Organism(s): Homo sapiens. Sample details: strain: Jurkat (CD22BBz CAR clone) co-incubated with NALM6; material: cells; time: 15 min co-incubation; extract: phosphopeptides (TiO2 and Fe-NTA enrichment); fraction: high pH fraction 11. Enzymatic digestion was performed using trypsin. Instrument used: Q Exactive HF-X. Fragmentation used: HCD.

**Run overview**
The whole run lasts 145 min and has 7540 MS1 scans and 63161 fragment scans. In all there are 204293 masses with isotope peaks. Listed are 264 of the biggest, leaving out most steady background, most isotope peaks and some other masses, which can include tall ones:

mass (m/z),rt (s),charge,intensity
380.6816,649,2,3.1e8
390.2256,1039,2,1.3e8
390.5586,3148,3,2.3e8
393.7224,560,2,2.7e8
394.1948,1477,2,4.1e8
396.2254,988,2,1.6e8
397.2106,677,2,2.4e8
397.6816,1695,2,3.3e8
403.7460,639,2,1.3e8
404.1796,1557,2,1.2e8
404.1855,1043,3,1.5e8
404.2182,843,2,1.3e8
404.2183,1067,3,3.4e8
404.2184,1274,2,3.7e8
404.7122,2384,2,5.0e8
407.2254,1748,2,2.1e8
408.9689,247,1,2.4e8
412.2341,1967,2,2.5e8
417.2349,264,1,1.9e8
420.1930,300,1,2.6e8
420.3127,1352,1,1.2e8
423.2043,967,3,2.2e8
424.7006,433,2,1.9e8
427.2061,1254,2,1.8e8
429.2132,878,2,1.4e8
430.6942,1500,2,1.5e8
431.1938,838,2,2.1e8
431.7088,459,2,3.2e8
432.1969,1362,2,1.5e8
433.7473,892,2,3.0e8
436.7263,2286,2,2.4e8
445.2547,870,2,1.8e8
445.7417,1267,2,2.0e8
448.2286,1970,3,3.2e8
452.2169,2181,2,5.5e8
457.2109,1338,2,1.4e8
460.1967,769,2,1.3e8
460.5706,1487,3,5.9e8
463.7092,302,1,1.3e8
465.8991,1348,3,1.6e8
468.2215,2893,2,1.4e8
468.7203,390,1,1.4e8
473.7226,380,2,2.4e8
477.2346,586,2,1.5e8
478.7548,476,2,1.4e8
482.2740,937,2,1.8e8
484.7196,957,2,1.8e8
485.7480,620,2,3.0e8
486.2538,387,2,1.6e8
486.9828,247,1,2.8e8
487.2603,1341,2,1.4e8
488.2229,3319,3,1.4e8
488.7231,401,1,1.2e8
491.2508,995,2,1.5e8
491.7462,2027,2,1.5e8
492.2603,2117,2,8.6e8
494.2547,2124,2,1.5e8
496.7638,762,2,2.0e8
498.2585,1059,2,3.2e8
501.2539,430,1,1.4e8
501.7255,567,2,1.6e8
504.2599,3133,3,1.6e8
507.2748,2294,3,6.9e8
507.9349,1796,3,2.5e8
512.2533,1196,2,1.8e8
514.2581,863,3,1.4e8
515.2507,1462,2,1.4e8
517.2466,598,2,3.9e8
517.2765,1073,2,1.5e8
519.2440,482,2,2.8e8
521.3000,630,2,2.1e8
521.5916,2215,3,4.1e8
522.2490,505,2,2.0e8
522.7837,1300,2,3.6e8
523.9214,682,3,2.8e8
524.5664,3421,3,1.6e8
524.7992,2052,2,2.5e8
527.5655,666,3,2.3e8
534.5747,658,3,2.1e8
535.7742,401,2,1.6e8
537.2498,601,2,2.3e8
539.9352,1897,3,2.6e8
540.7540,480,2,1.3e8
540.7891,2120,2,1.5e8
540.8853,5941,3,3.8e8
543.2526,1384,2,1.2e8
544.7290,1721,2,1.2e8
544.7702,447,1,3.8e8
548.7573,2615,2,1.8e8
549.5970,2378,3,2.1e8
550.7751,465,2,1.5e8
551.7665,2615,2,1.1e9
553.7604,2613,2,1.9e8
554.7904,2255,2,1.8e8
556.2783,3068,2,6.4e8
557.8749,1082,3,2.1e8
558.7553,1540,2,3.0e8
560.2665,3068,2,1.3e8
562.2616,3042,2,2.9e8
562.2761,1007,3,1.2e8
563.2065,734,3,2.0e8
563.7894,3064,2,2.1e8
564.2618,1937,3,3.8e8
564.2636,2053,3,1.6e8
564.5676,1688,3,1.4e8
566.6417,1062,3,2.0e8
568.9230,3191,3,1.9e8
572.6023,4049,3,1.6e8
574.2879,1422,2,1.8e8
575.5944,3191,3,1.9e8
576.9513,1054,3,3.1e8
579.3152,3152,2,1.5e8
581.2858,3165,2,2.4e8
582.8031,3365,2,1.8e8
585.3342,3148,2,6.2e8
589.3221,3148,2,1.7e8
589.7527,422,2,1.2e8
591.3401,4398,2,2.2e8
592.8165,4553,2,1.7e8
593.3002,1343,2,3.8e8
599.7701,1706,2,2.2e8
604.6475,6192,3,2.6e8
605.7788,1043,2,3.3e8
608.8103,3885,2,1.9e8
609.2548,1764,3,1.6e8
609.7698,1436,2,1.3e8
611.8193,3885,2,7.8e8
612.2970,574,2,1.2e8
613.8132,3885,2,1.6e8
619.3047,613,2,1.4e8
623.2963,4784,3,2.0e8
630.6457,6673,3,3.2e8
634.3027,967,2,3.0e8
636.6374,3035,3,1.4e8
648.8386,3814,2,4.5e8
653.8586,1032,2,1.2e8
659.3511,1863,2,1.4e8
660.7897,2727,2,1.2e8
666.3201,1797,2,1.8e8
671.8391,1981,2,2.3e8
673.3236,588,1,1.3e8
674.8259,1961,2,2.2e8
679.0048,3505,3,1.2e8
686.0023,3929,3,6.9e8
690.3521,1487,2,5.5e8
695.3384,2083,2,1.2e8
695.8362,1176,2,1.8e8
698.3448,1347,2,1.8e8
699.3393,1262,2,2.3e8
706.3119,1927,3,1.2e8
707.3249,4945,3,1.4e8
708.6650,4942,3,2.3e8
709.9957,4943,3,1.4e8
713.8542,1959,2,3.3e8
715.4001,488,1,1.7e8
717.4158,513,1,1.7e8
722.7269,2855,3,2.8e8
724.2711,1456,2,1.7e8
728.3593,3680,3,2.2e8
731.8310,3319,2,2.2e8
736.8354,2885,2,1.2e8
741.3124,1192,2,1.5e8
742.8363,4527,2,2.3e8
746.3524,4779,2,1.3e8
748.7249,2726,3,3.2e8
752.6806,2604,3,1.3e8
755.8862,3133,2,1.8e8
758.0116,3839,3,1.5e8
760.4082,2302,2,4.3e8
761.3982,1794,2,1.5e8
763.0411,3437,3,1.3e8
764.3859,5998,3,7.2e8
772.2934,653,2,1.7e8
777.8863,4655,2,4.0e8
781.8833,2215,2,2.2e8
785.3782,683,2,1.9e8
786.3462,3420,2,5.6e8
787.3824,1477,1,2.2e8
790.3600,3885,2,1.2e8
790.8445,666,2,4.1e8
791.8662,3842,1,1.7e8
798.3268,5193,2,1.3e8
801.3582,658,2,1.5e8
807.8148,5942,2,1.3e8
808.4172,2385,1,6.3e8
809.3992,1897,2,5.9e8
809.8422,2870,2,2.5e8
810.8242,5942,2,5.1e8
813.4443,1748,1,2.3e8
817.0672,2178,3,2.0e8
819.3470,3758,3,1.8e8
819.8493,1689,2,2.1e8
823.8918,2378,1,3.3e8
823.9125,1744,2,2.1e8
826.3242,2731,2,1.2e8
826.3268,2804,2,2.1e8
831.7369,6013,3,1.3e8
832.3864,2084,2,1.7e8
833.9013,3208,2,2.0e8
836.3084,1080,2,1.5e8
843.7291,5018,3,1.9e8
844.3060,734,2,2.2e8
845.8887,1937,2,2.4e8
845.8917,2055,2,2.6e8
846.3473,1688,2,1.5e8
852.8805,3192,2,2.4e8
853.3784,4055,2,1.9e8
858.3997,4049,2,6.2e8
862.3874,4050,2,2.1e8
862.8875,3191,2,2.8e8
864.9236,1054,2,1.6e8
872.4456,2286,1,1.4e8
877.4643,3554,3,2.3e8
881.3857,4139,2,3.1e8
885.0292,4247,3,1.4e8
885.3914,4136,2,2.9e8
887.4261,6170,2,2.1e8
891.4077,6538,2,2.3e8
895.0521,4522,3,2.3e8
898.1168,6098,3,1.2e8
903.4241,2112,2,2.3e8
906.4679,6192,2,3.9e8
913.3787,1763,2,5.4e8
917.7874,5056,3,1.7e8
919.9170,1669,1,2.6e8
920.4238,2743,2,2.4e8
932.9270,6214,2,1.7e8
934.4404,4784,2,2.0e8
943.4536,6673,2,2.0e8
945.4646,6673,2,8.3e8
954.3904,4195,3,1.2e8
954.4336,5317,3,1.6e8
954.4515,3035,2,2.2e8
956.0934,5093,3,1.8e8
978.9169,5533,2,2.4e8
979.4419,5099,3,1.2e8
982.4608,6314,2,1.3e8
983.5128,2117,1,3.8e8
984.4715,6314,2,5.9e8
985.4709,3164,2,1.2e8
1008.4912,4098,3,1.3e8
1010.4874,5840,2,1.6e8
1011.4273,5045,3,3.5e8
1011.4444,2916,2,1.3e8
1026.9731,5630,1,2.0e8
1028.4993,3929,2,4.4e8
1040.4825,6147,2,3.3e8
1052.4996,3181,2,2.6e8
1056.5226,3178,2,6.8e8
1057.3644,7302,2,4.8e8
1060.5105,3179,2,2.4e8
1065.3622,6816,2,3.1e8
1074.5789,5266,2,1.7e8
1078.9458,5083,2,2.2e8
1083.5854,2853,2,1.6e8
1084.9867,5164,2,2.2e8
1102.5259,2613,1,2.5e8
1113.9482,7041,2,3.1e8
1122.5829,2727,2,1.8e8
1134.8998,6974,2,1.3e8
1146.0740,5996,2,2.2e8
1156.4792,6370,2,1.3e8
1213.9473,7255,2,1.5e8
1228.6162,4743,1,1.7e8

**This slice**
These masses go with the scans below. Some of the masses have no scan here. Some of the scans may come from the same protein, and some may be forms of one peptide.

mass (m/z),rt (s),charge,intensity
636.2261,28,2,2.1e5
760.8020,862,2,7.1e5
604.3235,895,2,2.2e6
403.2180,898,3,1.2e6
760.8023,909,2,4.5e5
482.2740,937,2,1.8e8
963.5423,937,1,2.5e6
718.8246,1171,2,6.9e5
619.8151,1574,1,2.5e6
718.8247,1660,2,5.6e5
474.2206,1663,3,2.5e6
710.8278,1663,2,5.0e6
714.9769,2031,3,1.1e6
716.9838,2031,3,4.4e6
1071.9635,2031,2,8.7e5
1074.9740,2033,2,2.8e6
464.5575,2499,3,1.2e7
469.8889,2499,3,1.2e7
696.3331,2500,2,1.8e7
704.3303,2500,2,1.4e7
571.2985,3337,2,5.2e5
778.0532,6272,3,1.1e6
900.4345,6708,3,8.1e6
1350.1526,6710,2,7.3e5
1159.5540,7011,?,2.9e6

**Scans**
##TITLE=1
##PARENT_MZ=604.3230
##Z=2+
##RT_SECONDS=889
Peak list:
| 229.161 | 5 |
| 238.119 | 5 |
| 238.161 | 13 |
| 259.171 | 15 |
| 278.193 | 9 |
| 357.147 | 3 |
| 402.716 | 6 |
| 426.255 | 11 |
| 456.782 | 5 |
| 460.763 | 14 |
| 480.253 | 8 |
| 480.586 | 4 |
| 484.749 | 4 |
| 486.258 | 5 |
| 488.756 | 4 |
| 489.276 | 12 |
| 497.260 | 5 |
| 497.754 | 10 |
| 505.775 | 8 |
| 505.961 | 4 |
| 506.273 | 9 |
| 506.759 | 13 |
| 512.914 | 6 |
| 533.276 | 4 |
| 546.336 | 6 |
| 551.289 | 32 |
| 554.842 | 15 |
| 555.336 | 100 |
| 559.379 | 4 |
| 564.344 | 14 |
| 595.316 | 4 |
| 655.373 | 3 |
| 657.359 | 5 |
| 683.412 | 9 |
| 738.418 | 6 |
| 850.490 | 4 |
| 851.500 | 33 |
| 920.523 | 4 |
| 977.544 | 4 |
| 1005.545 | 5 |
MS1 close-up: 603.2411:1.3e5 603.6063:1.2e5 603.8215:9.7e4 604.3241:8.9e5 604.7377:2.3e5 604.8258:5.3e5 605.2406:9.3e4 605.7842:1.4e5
Candidate sequences:
#1 K[Label:2H(4)]GS[Phospho]PAK[Label:2H(4)]PSEGR[Label:13C(6)] - 99%
Protein: Isoform 2 of NADH dehydrogenase [ubiquinone] flavoprotein 3, mitochondrial (NDUFV3, P56181-2)
Peak identities:
mz,ion
238.161,y2
259.171,b3-H3PO4
357.147,b3
426.255,y8(2+)
460.763,y9-H3PO4(2+)
489.276,y10-H3PO4(2+)
533.276,y5-H2O
551.289,y5
555.336,prec-H3PO4(2+)
559.379,b6-H3PO4
595.316,prec-H2O(2+)
657.359,b6
683.412,y6
851.500,y8
920.523,y9-H3PO4
977.544,y10-H3PO4

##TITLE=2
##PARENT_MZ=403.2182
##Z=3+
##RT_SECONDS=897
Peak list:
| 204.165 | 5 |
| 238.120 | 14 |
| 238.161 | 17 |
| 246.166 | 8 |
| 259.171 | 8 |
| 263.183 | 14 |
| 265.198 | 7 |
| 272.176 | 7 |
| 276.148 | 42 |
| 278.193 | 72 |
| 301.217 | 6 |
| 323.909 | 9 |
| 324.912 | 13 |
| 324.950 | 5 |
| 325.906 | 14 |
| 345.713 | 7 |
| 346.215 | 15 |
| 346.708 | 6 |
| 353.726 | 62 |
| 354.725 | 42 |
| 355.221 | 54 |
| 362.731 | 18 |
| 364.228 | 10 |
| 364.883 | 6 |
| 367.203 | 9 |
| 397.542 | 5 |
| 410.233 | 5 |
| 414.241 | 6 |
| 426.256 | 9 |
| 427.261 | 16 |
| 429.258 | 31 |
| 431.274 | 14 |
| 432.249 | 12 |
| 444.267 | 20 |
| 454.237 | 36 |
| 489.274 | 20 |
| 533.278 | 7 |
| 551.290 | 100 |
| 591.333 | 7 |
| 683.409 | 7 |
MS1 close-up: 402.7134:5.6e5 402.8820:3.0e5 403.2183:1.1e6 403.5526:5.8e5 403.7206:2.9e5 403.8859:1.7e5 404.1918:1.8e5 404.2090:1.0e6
Same neutral mass as scan 1, at another charge and at about the same time. Recurring here: scan 1's y2, y5, y6 and y8(2+).
Candidate sequences:
#1 K[Label:2H(4)]GS[Phospho]PAK[Label:2H(4)]PSEGR[Label:13C(6)] - 99%
Protein: Isoform 2 of NADH dehydrogenase [ubiquinone] flavoprotein 3, mitochondrial (NDUFV3, P56181-2)
Peak identities:
mz,ion
238.161,y2
259.171,b3-H3PO4
276.148,y5(2+)
301.217,internal PAK[Label:2H(4)]
367.203,y3
397.542,prec-NH3(3+)
426.256,y8(2+)
427.261,b5-H3PO4
454.237,y4
489.274,y10-H3PO4(2+)
533.278,y5-H2O
551.290,y5
683.409,y6

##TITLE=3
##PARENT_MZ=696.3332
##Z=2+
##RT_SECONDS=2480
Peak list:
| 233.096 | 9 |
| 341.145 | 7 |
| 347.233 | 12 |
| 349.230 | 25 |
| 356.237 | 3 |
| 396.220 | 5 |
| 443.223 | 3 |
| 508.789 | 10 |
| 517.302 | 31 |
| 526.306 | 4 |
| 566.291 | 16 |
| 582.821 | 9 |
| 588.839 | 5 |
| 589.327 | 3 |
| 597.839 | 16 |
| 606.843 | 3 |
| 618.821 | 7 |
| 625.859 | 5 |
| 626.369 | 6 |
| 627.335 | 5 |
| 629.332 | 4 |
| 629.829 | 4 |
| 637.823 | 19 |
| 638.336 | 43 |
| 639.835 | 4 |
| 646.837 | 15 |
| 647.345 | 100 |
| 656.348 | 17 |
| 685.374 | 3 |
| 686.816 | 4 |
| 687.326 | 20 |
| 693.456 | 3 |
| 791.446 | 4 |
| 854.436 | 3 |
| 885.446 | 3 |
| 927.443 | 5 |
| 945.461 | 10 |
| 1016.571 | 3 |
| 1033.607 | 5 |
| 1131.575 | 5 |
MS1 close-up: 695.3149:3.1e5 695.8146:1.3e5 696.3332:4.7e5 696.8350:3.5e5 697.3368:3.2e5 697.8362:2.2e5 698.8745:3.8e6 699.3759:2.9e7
Candidate sequences:
#1 EMPQDLR[Label:13C(6)]S[Phospho]PAR[Label:13C(6)] - 80%
Protein: Small glutamine-rich tetratricopeptide repeat-containing protein alpha (SGTA, O43765), if the peptide is right
Peak identities:
mz,ion
233.096,a2
341.145,internal PQD
347.233,y6-H3PO4(2+)
349.230,y3
396.220,y6(2+)
517.302,y9-H3PO4(2+)
566.291,y9(2+)
582.821,y10-H3PO4(2+)
647.345,prec-H3PO4(2+)
687.326,prec-H2O(2+)
693.456,y6-H3PO4
945.461,b8-H3PO4
1033.607,y9-H3PO4
1131.575,y9

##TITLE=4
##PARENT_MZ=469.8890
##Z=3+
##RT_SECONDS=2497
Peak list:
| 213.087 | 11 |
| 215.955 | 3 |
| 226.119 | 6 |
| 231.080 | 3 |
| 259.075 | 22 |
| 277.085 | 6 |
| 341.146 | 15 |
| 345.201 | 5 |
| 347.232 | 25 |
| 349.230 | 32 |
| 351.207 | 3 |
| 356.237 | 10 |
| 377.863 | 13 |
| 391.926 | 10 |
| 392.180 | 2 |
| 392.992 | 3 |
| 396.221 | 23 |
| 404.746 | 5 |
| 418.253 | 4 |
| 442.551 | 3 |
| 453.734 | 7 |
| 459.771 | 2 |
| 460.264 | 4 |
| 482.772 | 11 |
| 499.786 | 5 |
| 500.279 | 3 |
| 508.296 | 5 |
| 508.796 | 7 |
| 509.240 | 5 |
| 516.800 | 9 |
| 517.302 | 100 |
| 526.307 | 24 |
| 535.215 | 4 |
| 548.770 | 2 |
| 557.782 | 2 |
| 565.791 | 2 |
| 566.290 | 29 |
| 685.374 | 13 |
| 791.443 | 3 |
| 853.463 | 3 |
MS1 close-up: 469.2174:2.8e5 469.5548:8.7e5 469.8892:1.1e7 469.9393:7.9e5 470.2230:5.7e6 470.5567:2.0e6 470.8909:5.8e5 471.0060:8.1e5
Candidate sequences:
#1 EM[Oxidation]PQDLR[Label:13C(6)]S[Phospho]PAR[Label:13C(6)] - 99%
Protein: Small glutamine-rich tetratricopeptide repeat-containing protein alpha (SGTA, O43765)
Peak identities:
mz,ion
213.087,b2-CH4SO
226.119,internal PQ
259.075,b2-H2O
277.085,b2
341.146,internal PQD
347.232,y6-H3PO4(2+)
349.230,y3
377.863,y9(3+)
396.221,y6(2+)
404.746,y7-H3PO4(2+)
418.253,y4-H3PO4
453.734,y7(2+)
517.302,y9-H3PO4(2+)
557.782,y9-NH3(2+)
566.290,y9(2+)

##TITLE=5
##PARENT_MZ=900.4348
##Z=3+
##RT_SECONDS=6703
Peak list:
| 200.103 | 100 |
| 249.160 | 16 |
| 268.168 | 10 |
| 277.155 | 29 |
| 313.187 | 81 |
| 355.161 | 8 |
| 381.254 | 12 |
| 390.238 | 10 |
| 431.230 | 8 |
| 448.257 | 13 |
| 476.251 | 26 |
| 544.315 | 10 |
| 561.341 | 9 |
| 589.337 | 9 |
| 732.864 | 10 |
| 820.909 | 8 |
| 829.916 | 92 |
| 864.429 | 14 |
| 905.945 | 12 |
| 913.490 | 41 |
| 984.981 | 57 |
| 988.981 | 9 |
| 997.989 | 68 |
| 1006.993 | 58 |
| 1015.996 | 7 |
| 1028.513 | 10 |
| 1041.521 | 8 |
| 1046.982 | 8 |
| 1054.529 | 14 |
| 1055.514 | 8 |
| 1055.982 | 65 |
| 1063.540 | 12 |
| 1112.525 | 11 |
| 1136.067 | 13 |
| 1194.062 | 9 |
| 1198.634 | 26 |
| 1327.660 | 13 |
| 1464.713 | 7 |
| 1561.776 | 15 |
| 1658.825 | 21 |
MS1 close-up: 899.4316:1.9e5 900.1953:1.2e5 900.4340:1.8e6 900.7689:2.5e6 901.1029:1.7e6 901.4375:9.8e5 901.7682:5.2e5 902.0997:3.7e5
Candidate sequences:
#1 AQLYLPSTS[Phospho]PPHEGLDGFAQELSR[Label:13C(6)] - 95%
Protein: Centrobin (CNTROB, Q8N137)
Peak identities:
mz,ion
200.103,b2
249.160,internal LY-CO
277.155,internal LY
313.187,b3
381.254,y3
390.238,internal LYL
448.257,a4
476.251,b4
561.341,a5
589.337,b5
732.864,y13(2+)
820.909,y15-H2O(2+)
829.916,y15(2+)
864.429,y16-H3PO4(2+)
913.490,y8
1006.993,y19-H3PO4(2+)
1028.513,y9
1046.982,y19-H2O(2+)
1055.982,y19(2+)
1063.540,y20-H3PO4(2+)
1112.525,y20(2+)
1194.062,y21(2+)
1327.660,y12
1464.713,y13
1561.776,y14
1658.825,y15

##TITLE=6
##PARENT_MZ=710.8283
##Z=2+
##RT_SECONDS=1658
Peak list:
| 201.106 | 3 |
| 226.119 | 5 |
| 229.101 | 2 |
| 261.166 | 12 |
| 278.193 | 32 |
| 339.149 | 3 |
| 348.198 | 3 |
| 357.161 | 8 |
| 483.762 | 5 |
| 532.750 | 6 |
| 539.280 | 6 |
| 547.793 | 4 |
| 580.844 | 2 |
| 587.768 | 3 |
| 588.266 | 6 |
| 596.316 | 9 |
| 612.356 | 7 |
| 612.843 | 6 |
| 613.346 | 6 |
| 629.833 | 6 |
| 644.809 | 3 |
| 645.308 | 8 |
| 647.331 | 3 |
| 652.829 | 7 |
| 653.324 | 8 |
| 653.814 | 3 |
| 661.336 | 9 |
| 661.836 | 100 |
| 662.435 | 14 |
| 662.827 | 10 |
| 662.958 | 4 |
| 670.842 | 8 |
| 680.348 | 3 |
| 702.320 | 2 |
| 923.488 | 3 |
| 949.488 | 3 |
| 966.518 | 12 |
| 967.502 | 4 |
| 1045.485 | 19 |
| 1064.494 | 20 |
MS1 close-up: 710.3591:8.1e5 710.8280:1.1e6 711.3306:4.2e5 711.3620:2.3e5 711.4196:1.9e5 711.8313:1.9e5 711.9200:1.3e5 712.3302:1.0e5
Candidate sequences:
#1 MPQPSSGR[Label:13C(6)]ES[Phospho]PR[Label:13C(6)] - 40%
#2 MPQPS[Phospho]SGR[Label:13C(6)]ESPR[Label:13C(6)] - 20%
#3 MPQPSS[Phospho]GR[Label:13C(6)]ESPR[Label:13C(6)] - 20%
Protein: Isoform 2 of NADH dehydrogenase [ubiquinone] flavoprotein 3, mitochondrial (NDUFV3, P56181-2) (or a close relative), if the peptide is right
Peak identities (top candidate):
mz,ion
201.106,a2
226.119,internal PQ
229.101,b2
261.166,y2-NH3
278.193,y2
339.149,b3-H2O
357.161,b3
483.762,y9-H3PO4(2+)
532.750,y9(2+)
547.793,y10-H3PO4(2+)
588.266,y10-NH3(2+)
596.316,y11-H3PO4(2+)
645.308,y11(2+)
661.836,prec-H3PO4(2+)
702.320,prec-NH3(2+)
966.518,y9-H3PO4
1045.485,b10-H3PO4
1064.494,y9

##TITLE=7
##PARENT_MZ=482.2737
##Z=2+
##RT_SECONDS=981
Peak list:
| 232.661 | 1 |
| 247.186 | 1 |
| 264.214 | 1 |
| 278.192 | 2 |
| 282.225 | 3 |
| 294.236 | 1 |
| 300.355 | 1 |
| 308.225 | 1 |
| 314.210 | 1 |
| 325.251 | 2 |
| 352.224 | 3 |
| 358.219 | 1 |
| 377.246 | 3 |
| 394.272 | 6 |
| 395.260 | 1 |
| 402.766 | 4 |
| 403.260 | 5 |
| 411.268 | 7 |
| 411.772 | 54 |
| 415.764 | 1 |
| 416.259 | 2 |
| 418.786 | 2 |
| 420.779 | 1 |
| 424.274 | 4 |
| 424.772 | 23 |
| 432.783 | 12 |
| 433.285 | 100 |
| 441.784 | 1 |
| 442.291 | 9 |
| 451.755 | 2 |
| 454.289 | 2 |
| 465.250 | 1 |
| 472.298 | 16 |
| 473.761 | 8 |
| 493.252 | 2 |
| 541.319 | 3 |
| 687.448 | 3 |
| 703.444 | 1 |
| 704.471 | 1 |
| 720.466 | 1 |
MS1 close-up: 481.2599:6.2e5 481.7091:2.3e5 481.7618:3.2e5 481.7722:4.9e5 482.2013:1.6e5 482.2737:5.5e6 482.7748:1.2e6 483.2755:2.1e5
Candidate sequences:
#1 R[Label:13C(6)]R[Label:13C(6)]S[Phospho]PPPR[Label:13C(6)] - 99%
Protein: Serine/arginine-rich splicing factor 3 (SRSF3, P84103) (or a close relative)
Peak identities:
mz,ion
278.192,y2
308.225,b2-NH3
325.251,b2
352.224,y6-H3PO4(2+)
358.219,y3-NH3
394.272,b3-H3PO4
433.285,prec-H3PO4(2+)
454.289,y4-H2O
472.298,y4
473.761,prec-NH3(2+)
541.319,y5-H3PO4
703.444,y6-H3PO4

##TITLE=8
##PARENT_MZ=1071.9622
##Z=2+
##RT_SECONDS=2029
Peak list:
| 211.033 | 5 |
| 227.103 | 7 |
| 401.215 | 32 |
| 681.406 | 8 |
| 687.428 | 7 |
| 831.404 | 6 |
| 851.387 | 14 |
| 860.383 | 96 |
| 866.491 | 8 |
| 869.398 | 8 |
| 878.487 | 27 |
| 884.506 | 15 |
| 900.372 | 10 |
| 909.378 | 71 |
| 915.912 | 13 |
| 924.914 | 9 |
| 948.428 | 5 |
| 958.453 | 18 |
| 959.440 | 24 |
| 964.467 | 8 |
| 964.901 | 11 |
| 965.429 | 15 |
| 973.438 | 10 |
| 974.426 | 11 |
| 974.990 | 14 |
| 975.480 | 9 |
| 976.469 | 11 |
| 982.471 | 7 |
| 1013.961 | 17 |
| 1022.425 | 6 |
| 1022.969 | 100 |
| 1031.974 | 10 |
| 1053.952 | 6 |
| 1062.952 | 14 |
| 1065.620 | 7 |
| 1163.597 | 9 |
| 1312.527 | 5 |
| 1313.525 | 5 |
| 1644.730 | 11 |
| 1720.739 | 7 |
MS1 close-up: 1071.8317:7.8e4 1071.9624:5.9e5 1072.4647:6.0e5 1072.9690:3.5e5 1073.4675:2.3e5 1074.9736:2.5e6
Candidate sequences:
#1 VPEPPSSHSQGSGPSSGS[Phospho]PER - 60%
#2 VPEPPSSHSQGS[Phospho]GPSSGSPER - 10%
#3 VPEPPSSHSQGSGPSS[Phospho]GSPER - 5%
#4 VPEPPSSHSQGSGPS[Phospho]SGSPER - 5%
Protein: Centrobin (CNTROB, Q8N137)
Peak identities (top candidate):
mz,ion
227.103,internal PE
401.215,y3
831.404,b8
860.383,y18-H3PO4(2+)
900.372,y18-H2O(2+)
909.378,y18(2+)
924.914,y19-H3PO4(2+)
964.901,y19-H2O(2+)
973.438,y20-H3PO4(2+)
1022.425,y20(2+)
1022.969,prec-H3PO4(2+)
1062.952,prec-H2O(2+)
1312.527,y13
1313.525,y13 M+1
1644.730,b18-H3PO4

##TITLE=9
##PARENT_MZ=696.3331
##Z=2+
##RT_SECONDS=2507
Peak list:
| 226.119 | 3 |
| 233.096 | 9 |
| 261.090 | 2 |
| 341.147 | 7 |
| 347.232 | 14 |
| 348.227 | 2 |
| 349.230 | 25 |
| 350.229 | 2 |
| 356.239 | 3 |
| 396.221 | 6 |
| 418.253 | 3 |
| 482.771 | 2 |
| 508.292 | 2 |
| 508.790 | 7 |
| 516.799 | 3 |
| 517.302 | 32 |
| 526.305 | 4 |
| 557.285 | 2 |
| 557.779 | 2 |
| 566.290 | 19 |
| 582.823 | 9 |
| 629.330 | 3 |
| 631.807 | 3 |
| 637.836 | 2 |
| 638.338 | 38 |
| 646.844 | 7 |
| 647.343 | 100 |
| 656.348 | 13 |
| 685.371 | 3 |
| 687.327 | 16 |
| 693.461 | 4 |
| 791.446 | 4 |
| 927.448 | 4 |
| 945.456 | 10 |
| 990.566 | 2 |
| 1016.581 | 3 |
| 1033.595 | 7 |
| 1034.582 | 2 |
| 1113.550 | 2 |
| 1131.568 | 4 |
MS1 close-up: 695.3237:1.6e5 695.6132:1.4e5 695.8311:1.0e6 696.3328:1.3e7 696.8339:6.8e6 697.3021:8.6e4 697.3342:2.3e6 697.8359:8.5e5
Relative to scan 4, the neutral mass is about 15.99 Da lighter. Recurring here: scan 4's y3, y6(2+) and y9(2+). Shifted by that mass: scan 4's b2 to 261.090.
Candidate sequences:
#1 EMPQDLR[Label:13C(6)]S[Phospho]PAR[Label:13C(6)] - 99%
Protein: Small glutamine-rich tetratricopeptide repeat-containing protein alpha (SGTA, O43765)
Peak identities:
mz,ion
226.119,internal PQ
233.096,a2
261.090,b2
341.147,internal PQD
347.232,y6-H3PO4(2+)
349.230,y3
396.221,y6(2+)
418.253,y4-H3PO4
517.302,y9-H3PO4(2+)
557.285,b10-H3PO4(2+)
557.779,y9-NH3(2+)
566.290,y9(2+)
582.823,y10-H3PO4(2+)
631.807,y10(2+)
647.343,prec-H3PO4(2+)
687.327,prec-H2O(2+)
693.461,y6-H3PO4
945.456,b8-H3PO4
1033.595,y9-H3PO4
1113.550,b10-H3PO4
1131.568,y9

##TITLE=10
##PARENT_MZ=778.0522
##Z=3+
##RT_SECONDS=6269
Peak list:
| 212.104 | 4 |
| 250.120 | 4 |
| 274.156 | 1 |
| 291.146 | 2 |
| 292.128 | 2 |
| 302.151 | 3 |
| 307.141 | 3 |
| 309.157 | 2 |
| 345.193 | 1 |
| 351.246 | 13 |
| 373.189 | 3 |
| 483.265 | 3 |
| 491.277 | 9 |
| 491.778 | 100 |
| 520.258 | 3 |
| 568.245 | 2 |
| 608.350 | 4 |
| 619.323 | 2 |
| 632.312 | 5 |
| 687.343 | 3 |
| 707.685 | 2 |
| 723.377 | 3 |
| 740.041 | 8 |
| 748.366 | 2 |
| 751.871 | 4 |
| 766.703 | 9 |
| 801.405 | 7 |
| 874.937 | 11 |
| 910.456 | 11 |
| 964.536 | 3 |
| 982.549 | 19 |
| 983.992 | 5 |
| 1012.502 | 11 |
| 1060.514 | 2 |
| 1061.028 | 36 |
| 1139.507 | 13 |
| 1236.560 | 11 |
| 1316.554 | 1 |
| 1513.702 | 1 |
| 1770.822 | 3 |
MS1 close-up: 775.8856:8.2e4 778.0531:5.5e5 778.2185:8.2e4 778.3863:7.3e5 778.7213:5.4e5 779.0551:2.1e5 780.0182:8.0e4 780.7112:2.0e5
Candidate sequences:
#1 NPPGFAFVEFEDPR[Label:13C(6)]DAADAVR[Label:13C(6)] - 99%
Protein: Serine/arginine-rich splicing factor 3 (SRSF3, P84103)
Peak identities:
mz,ion
212.104,b2
291.146,b3-H2O
292.128,b3-NH3
302.151,internal PGF
309.157,b3
351.246,y3
373.189,internal PGFA
483.265,y9-NH3(2+)
491.778,y9(2+)
520.258,internal PGFAF
608.350,y6
619.323,internal PGFAFV
632.312,internal PR[Label:13C(6)]DAAD
687.343,y12(2+)
707.685,y19(3+)
723.377,y7
740.041,y20(3+)
751.871,y13(2+)
801.405,y14(2+)
874.937,y15(2+)
910.456,y16(2+)
964.536,y9-H2O
982.549,y9
983.992,y17(2+)
1012.502,y18(2+)
1061.028,y19(2+)

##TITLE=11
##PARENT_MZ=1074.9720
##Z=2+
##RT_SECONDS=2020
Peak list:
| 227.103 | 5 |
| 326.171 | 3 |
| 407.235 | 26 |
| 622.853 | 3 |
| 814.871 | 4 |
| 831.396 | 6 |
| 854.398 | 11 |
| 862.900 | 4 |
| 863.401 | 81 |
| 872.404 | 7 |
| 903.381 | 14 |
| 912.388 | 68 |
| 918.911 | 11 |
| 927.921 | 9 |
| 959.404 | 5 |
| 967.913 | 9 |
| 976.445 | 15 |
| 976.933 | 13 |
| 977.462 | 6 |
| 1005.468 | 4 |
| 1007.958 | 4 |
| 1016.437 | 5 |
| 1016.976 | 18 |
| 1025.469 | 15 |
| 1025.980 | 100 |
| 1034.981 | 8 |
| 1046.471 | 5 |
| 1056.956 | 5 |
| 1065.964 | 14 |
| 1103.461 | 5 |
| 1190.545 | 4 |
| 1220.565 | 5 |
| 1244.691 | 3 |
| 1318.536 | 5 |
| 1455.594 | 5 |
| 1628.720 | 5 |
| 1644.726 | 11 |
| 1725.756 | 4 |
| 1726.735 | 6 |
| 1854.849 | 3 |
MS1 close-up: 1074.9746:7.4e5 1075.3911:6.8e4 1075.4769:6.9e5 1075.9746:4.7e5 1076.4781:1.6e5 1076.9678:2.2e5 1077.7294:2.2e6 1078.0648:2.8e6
Candidate sequences:
#1 VPEPPSSHSQGSGPSSGS[Phospho]PER[Label:13C(6)] - 75%
#2 VPEPPSSHSQGSGPSS[Phospho]GSPER[Label:13C(6)] - 10%
#3 VPEPPSSHSQGSGPS[Phospho]SGSPER[Label:13C(6)] - 5%
Protein: Centrobin (CNTROB, Q8N137)
Peak identities (top candidate):
mz,ion
227.103,internal PE
326.171,b3
407.235,y3
814.871,y17-H3PO4(2+)
831.396,b8
863.401,y18-H3PO4(2+)
903.381,y18-H2O(2+)
912.388,y18(2+)
927.921,y19-H3PO4(2+)
959.404,y9
967.913,y19-H2O(2+)
976.445,y20-H3PO4(2+)
1005.468,y11-H3PO4
1016.437,y20-H2O(2+)
1025.980,prec-H3PO4(2+)
1065.964,prec-H2O(2+)
1103.461,y11
1190.545,b12
1220.565,y13-H3PO4
1318.536,y13
1455.594,y14
1628.720,y17-H3PO4
1644.726,b18-H3PO4
1726.735,y17
1854.849,y19-H3PO4

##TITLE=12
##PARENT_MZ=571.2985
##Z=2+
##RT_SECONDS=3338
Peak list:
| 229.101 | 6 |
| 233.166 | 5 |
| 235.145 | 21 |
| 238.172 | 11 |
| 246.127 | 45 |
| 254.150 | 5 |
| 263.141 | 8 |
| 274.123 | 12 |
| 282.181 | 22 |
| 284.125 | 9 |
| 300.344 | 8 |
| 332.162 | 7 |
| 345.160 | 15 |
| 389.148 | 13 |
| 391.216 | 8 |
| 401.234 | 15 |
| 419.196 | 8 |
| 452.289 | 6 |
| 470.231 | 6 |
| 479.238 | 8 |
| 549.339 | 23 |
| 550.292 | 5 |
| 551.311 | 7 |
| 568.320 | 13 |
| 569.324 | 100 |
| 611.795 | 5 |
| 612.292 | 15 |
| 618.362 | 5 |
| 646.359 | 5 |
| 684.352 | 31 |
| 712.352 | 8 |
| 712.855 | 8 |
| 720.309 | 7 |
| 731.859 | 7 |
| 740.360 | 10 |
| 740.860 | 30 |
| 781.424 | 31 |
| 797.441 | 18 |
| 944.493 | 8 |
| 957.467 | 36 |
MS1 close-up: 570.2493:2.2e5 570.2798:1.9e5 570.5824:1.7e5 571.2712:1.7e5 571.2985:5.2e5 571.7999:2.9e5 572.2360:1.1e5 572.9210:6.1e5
Candidate sequences:
#1 AIC[Carbamidomethyl]IDPAYSK[Label:2H(4)] - 99%
Protein: Small glutamine-rich tetratricopeptide repeat-containing protein alpha (SGTA, O43765)
Peak identities:
mz,ion
238.172,y2
246.127,internal IC[Carbamidomethyl]-CO
274.123,internal IC[Carbamidomethyl]
284.125,internal DPA
332.162,internal PAY
345.160,b3
389.148,internal C[Carbamidomethyl]ID
401.234,y3
419.196,internal PAYS
470.231,y8-H2O(2+)
479.238,y8(2+)
551.311,y5-H2O
569.324,y5
684.352,y6
797.441,y7
957.467,y8

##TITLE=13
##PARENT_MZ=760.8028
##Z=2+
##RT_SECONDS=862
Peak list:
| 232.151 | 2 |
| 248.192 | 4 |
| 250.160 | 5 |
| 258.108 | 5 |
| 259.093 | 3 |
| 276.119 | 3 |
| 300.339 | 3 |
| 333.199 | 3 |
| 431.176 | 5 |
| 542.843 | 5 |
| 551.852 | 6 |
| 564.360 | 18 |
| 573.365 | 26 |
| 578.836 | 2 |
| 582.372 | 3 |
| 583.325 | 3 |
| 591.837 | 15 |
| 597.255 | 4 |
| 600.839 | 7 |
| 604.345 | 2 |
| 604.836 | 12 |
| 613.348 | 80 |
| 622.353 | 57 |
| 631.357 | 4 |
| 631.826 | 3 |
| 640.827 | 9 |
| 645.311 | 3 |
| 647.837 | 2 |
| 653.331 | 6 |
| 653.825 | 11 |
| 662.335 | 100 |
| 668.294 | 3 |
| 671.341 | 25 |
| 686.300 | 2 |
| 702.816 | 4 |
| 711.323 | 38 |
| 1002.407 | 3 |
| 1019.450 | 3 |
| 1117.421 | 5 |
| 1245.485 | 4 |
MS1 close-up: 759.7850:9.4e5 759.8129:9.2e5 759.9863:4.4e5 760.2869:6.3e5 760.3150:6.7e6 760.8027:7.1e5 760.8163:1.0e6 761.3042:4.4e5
Candidate sequences:
#1 SR[Label:13C(6)]T[Phospho]PSASNDDQQE - 75%
#2 S[Phospho]R[Label:13C(6)]TPSASNDDQQE - 10%
Protein: Small glutamine-rich tetratricopeptide repeat-containing protein alpha (SGTA, O43765)
Peak identities (top candidate):
mz,ion
232.151,b2-H2O
250.160,b2
258.108,y2-H2O
259.093,y2-NH3
276.119,y2
333.199,b3-H3PO4
431.176,b3
597.255,b5-H2O
668.294,b6-H2O
686.300,b6
1002.407,b9
1019.450,b10-H3PO4
1117.421,b10
1245.485,b11

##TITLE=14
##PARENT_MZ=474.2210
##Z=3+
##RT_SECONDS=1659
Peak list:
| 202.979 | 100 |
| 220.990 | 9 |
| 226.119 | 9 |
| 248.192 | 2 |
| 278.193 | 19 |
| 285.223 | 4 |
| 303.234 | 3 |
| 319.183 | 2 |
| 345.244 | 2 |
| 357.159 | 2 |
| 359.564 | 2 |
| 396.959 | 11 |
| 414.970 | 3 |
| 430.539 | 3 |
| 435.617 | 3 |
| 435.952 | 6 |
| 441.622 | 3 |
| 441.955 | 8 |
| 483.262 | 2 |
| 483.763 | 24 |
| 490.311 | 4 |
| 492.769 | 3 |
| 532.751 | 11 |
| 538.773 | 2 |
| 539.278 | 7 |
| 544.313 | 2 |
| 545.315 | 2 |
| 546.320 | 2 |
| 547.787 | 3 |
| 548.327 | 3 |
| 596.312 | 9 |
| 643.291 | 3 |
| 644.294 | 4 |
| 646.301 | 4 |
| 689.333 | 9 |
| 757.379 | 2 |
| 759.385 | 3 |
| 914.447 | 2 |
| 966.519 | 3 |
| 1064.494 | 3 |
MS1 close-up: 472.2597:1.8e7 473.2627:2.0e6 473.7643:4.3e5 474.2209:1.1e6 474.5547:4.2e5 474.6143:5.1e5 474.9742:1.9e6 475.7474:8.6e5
Candidate sequences:
#1 MPQPSSGR[Label:13C(6)]ES[Phospho]PR[Label:13C(6)] - 65%
#2 MPQPS[Phospho]SGR[Label:13C(6)]ESPR[Label:13C(6)] - 10%
Protein: Isoform 2 of NADH dehydrogenase [ubiquinone] flavoprotein 3, mitochondrial (NDUFV3, P56181-2) (or a close relative), if the peptide is right
Peak identities (top candidate):
mz,ion
278.193,y2
357.159,b3
430.539,y11(3+)
483.763,y9-H3PO4(2+)
532.751,y9(2+)
547.787,y10-H3PO4(2+)
596.312,y11-H3PO4(2+)
966.519,y9-H3PO4
1064.494,y9

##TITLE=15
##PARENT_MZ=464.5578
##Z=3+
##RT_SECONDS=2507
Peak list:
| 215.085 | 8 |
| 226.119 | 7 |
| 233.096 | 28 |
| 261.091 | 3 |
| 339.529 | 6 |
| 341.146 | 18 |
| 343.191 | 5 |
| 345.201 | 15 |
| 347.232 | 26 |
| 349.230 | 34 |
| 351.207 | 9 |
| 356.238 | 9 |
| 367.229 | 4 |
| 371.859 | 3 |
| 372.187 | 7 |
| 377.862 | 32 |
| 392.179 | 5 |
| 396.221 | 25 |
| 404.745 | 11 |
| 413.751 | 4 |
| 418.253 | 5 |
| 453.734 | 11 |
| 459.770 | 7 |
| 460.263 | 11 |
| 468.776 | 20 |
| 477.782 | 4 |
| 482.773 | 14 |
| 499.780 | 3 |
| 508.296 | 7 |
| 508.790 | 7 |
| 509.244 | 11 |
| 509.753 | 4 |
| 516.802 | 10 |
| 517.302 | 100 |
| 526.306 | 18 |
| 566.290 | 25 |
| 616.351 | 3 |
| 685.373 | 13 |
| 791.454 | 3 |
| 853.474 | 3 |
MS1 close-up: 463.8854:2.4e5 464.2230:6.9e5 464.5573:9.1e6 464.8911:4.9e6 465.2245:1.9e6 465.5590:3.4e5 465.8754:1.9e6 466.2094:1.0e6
The same neutral mass as scan 9, at another charge and at about the same time. The peaks in common include that scan's b2, y3, y6(2+) and y9(2+).
Candidate sequences:
#1 EMPQDLR[Label:13C(6)]S[Phospho]PAR[Label:13C(6)] - 99%
Protein: Small glutamine-rich tetratricopeptide repeat-containing protein alpha (SGTA, O43765)
Peak identities:
mz,ion
226.119,internal PQ
233.096,a2
261.091,b2
341.146,internal PQD
347.232,y6-H3PO4(2+)
349.230,y3
377.862,y9(3+)
396.221,y6(2+)
404.745,y7-H3PO4(2+)
418.253,y4-H3PO4
453.734,y7(2+)
468.776,y8-H3PO4(2+)
517.302,y9-H3PO4(2+)
566.290,y9(2+)
616.351,internal PQDLR[Label:13C(6)]

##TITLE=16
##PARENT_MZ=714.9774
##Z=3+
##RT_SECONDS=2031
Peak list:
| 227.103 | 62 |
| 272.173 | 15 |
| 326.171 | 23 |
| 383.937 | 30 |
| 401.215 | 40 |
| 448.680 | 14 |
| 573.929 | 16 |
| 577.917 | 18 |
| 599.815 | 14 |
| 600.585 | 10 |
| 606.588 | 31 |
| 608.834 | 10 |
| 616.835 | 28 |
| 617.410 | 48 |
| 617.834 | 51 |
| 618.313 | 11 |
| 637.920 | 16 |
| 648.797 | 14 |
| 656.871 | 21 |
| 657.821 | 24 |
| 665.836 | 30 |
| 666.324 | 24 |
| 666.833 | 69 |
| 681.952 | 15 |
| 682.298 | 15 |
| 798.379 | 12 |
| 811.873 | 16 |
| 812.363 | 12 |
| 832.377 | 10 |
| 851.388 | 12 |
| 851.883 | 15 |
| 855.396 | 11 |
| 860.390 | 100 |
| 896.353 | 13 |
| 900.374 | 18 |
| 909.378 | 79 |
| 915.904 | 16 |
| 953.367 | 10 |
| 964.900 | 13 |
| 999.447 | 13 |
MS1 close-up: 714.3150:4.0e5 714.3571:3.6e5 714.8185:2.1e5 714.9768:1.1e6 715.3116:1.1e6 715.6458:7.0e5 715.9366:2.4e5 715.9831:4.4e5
Candidate sequences:
#1 VPEPPSSHSQGSGPSSGS[Phospho]PER - 65%
#2 VPEPPSSHSQGSGPSS[Phospho]GSPER - 15%
#3 VPEPPSSHSQGSGPS[Phospho]SGSPER - 5%
Protein: Centrobin (CNTROB, Q8N137)
Peak identities (top candidate):
mz,ion
326.171,b3
401.215,y3
448.680,y8(2+)
606.588,y18(3+)
681.952,y20(3+)
798.379,y8-H3PO4
855.396,y9-H3PO4
860.390,y18-H3PO4(2+)
896.353,y8
900.374,y18-H2O(2+)
909.378,y18(2+)
953.367,y9
964.900,y19-H2O(2+)
999.447,y11-H3PO4

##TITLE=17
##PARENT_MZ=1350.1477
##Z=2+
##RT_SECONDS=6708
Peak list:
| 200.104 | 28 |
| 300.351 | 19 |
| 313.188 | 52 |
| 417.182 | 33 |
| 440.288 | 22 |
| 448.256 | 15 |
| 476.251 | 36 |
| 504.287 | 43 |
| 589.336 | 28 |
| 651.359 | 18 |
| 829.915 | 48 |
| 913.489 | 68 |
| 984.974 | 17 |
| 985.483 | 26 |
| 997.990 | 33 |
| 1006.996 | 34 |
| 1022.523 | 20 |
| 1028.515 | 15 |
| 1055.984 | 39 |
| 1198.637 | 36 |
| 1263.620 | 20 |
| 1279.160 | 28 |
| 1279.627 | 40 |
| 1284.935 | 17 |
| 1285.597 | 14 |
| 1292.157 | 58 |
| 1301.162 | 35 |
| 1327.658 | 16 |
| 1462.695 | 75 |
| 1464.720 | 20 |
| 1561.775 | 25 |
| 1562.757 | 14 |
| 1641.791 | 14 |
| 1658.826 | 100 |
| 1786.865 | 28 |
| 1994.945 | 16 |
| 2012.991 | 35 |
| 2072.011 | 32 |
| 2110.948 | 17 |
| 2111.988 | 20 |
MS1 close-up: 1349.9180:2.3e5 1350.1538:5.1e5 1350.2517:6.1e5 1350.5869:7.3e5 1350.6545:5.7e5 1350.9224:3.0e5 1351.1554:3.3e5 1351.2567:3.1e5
The same neutral mass as scan 5, at another charge and at about the same time. The peaks in common include that scan's y8, y9, y12, y13, y14, y15, y15(2+) and y19(2+).
Candidate sequences:
#1 AQLYLPSTS[Phospho]PPHEGLDGFAQELSR[Label:13C(6)] - 70%
#2 AQLYLPS[Phospho]TSPPHEGLDGFAQELSR[Label:13C(6)] - 15%
Protein: Centrobin (CNTROB, Q8N137)
Peak identities (top candidate):
mz,ion
200.104,b2
313.188,b3
448.256,a4
476.251,b4
589.336,b5
829.915,y15(2+)
913.489,y8
1006.996,y19-H3PO4(2+)
1028.515,y9
1055.984,y19(2+)
1301.162,prec-H3PO4(2+)
1327.658,y12
1464.720,y13
1561.775,y14
1641.791,y15-NH3
1658.826,y15
2012.991,y19-H3PO4
2110.948,y19

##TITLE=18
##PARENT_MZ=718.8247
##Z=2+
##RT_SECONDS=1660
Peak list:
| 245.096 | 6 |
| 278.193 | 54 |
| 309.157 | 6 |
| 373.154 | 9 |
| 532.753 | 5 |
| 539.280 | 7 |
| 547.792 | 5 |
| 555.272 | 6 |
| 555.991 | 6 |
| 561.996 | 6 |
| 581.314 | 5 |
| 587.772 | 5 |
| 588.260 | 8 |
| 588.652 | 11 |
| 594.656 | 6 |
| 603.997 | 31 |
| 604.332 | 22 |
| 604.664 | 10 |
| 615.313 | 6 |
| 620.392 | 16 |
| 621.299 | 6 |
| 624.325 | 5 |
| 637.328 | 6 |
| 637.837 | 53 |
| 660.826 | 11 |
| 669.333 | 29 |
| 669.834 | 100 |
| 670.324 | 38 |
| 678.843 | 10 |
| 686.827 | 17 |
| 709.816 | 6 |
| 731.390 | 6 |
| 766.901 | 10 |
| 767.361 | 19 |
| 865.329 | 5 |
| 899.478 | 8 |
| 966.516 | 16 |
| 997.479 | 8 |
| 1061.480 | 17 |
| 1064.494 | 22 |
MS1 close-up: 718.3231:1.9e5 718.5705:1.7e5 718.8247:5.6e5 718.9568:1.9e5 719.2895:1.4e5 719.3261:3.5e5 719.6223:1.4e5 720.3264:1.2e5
Candidate sequences:
#1 M[Oxidation]PQPSSGR[Label:13C(6)]ES[Phospho]PR[Label:13C(6)] - 40%
Protein: Isoform 2 of NADH dehydrogenase [ubiquinone] flavoprotein 3, mitochondrial (NDUFV3, P56181-2) (or a close relative), if the peptide is right
Peak identities:
mz,ion
245.096,b2
278.193,y2
309.157,b3-CH4SO
373.154,b3
532.753,y9(2+)
547.792,y10-H3PO4(2+)
587.772,y10-H2O(2+)
669.834,prec-H3PO4(2+)
686.827,prec-CH4SO(2+)
709.816,prec-H2O(2+)
966.516,y9-H3PO4
1061.480,b10-H3PO4
1064.494,y9

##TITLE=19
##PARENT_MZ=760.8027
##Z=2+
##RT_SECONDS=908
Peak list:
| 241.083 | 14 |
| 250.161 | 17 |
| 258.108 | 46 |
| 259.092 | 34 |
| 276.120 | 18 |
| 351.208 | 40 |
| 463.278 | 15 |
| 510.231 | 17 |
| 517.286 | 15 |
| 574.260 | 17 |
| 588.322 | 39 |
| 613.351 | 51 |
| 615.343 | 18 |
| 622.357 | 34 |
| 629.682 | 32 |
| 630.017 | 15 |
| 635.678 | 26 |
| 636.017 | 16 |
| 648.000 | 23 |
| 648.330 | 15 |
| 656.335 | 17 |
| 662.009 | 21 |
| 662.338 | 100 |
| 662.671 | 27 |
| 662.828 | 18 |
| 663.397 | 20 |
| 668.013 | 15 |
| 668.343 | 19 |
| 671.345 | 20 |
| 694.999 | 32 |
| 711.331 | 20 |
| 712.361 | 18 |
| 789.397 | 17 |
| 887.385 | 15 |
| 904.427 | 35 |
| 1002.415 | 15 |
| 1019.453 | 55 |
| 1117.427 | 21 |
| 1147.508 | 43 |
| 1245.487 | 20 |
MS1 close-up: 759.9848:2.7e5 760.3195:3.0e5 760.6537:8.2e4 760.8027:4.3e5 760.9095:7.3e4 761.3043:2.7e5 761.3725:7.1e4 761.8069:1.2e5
Candidate sequences:
#1 SR[Label:13C(6)]TPS[Phospho]ASNDDQQE - 75%
#2 SR[Label:13C(6)]T[Phospho]PSASNDDQQE - 15%
#3 SR[Label:13C(6)]TPSAS[Phospho]NDDQQE - 5%
Protein: Small glutamine-rich tetratricopeptide repeat-containing protein alpha (SGTA, O43765)
Peak identities (top candidate):
mz,ion
250.161,b2
258.108,y2-H2O
259.092,y2-NH3
276.120,y2
351.208,b3
510.231,b10-H3PO4(2+)
517.286,b5-H3PO4
574.260,b11-H3PO4(2+)
588.322,b6-H3PO4
789.397,b8-H3PO4
887.385,b8
904.427,b9-H3PO4
1019.453,b10-H3PO4
1117.427,b10
1147.508,b11-H3PO4
1245.487,b11

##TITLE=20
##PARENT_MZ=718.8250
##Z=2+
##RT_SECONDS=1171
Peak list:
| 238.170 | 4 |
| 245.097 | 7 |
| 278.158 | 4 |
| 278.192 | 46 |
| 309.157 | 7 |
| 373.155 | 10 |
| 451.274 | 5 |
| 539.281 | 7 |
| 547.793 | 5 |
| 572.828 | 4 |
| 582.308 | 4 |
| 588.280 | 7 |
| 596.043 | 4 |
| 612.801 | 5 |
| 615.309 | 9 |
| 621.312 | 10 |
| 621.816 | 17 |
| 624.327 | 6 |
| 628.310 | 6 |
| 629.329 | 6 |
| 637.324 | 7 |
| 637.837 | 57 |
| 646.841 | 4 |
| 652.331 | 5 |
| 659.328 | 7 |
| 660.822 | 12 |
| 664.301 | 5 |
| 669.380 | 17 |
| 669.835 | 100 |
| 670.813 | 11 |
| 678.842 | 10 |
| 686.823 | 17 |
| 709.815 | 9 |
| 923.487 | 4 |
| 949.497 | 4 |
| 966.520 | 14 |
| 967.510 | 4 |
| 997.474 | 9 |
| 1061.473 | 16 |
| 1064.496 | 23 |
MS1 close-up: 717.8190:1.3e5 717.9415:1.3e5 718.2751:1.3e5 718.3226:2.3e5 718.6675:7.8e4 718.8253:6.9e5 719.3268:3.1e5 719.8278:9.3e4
Candidate sequences:
#1 M[Oxidation]PQPSSGR[Label:13C(6)]ES[Phospho]PR[Label:13C(6)] - 30%
Protein: Isoform 2 of NADH dehydrogenase [ubiquinone] flavoprotein 3, mitochondrial (NDUFV3, P56181-2) (or a close relative), if the peptide is right
Peak identities:
mz,ion
245.097,b2
278.192,y2
309.157,b3-CH4SO
373.155,b3
547.793,y10-H3PO4(2+)
669.835,prec-H3PO4(2+)
686.823,prec-CH4SO(2+)
709.815,prec-H2O(2+)
966.520,y9-H3PO4
1061.473,b10-H3PO4
1064.496,y9

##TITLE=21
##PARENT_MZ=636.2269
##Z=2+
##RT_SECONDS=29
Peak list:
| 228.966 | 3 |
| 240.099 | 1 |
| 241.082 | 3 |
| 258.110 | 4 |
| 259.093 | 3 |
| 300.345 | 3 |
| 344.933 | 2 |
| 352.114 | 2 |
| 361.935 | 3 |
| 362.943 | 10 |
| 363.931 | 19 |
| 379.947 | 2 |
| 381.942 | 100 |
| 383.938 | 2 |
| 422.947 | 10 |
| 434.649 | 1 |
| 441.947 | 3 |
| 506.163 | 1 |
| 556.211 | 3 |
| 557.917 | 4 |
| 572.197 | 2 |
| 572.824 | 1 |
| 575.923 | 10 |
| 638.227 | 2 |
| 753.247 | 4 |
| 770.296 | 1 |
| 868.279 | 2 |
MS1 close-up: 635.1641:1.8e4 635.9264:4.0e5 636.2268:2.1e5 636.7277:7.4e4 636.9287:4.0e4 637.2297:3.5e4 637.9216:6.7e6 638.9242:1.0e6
Candidate sequences:
#1 TPS[Phospho]ASNDDQQE - 35%
#2 T[Phospho]PSASNDDQQE - 35%
#3 TPSAS[Phospho]NDDQQE - 20%
Protein: Small glutamine-rich tetratricopeptide repeat-containing protein alpha (SGTA, O43765)
Peak identities (top candidate):
mz,ion
258.110,y2-H2O
259.093,y2-NH3
506.163,b5-H2O
638.227,b6
753.247,b7
770.296,b8-H3PO4
868.279,b8

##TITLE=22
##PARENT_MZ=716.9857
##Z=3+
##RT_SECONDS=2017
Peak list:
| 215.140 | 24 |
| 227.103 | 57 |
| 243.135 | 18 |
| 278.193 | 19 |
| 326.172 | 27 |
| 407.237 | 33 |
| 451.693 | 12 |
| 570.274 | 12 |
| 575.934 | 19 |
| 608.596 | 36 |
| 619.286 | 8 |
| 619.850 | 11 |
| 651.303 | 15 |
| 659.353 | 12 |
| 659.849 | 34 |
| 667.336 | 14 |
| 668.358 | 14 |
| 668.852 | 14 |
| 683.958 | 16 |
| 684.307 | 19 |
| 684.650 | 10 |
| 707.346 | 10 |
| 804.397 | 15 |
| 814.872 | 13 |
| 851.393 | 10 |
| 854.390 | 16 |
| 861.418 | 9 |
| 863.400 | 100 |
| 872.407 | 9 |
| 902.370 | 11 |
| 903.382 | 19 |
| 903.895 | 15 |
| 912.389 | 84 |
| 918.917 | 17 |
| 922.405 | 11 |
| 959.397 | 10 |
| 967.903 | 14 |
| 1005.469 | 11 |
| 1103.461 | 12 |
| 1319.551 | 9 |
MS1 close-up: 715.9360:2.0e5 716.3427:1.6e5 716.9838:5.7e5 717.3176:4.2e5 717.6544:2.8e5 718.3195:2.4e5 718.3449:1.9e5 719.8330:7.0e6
Candidate sequences:
#1 VPEPPSSHSQGSGPSSGS[Phospho]PER[Label:13C(6)] - 65%
#2 VPEPPSSHSQGSGPSS[Phospho]GSPER[Label:13C(6)] - 15%
#3 VPEPPSSHSQGSGPS[Phospho]SGSPER[Label:13C(6)] - 10%
Protein: Centrobin (CNTROB, Q8N137)
Peak identities (top candidate):
mz,ion
227.103,internal PE
326.172,b3
407.237,y3
451.693,y8(2+)
608.596,y18(3+)
683.958,y20(3+)
707.346,y7-H3PO4
804.397,y8-H3PO4
814.872,y17-H3PO4(2+)
861.418,y9-H3PO4
863.400,y18-H3PO4(2+)
902.370,y8
903.382,y18-H2O(2+)
912.389,y18(2+)
959.397,y9
967.903,y19-H2O(2+)
1005.469,y11-H3PO4
1103.461,y11

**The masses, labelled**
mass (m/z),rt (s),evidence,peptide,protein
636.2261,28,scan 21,TPS[Phospho]ASNDDQQE (site uncertain),SGTA
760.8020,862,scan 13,SR[Label:13C(6)]T[Phospho]PSASNDDQQE (site uncertain),SGTA
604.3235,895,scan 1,K[Label:2H(4)]GS[Phospho]PAK[Label:2H(4)]PSEGR[Label:13C(6)],NDUFV3
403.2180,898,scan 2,K[Label:2H(4)]GS[Phospho]PAK[Label:2H(4)]PSEGR[Label:13C(6)],NDUFV3
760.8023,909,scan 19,SR[Label:13C(6)]TPS[Phospho]ASNDDQQE (site uncertain),SGTA
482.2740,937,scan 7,R[Label:13C(6)]R[Label:13C(6)]S[Phospho]PPPR[Label:13C(6)],SRSF3 (or a close relative)
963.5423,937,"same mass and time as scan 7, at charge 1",R[Label:13C(6)]R[Label:13C(6)]S[Phospho]PPPR[Label:13C(6)],SRSF3 (or a close relative)
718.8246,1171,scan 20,M[Oxidation]PQPSSGR[Label:13C(6)]ES[Phospho]PR[Label:13C(6)] (only a guess),"NDUFV3 (or a close relative), if the peptide is right"
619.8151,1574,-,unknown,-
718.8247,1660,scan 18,M[Oxidation]PQPSSGR[Label:13C(6)]ES[Phospho]PR[Label:13C(6)] (only a guess),"NDUFV3 (or a close relative), if the peptide is right"
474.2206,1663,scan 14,MPQPSSGR[Label:13C(6)]ES[Phospho]PR[Label:13C(6)] (uncertain),"NDUFV3 (or a close relative), if the peptide is right"
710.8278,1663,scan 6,MPQPSSGR[Label:13C(6)]ES[Phospho]PR[Label:13C(6)] (only a guess),"NDUFV3 (or a close relative), if the peptide is right"
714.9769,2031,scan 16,VPEPPSSHSQGSGPSSGS[Phospho]PER (site uncertain),CNTROB
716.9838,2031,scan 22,VPEPPSSHSQGSGPSSGS[Phospho]PER[Label:13C(6)] (site uncertain),CNTROB
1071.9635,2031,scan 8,VPEPPSSHSQGSGPSSGS[Phospho]PER (site uncertain),CNTROB
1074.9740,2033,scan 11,VPEPPSSHSQGSGPSSGS[Phospho]PER[Label:13C(6)] (site uncertain),CNTROB
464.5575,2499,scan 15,EMPQDLR[Label:13C(6)]S[Phospho]PAR[Label:13C(6)],SGTA
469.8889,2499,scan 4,EM[Oxidation]PQDLR[Label:13C(6)]S[Phospho]PAR[Label:13C(6)],SGTA
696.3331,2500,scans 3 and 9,EMPQDLR[Label:13C(6)]S[Phospho]PAR[Label:13C(6)],SGTA
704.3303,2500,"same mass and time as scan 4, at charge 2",EM[Oxidation]PQDLR[Label:13C(6)]S[Phospho]PAR[Label:13C(6)],SGTA
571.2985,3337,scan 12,AIC[Carbamidomethyl]IDPAYSK[Label:2H(4)],SGTA
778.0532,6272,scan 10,NPPGFAFVEFEDPR[Label:13C(6)]DAADAVR[Label:13C(6)],SRSF3
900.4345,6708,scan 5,AQLYLPSTS[Phospho]PPHEGLDGFAQELSR[Label:13C(6)],CNTROB
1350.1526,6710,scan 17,AQLYLPSTS[Phospho]PPHEGLDGFAQELSR[Label:13C(6)] (site uncertain),CNTROB
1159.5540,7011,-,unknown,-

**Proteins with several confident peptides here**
- Scans 4, 9, 12, 13, 15, 19 and 21: 4 peptides of Small glutamine-rich tetratricopeptide repeat-containing protein alpha (SGTA, O43765). These scans cover residues 70-80, 151-160 and 301-313 of its 313 residues. Scan 3 may belong here too.
- Scans 5, 8, 11, 16, 17 and 22: 2 peptides of Centrobin (CNTROB, Q8N137). These scans cover residues 54-77 and 773-793 of its 903 residues.
- Scans 7 and 10: 2 peptides of Serine/arginine-rich splicing factor 3 (SRSF3, P84103). These scans cover residues 44-64 and 106-112 of its 164 residues. 1 of the peptides could also come from a close relative.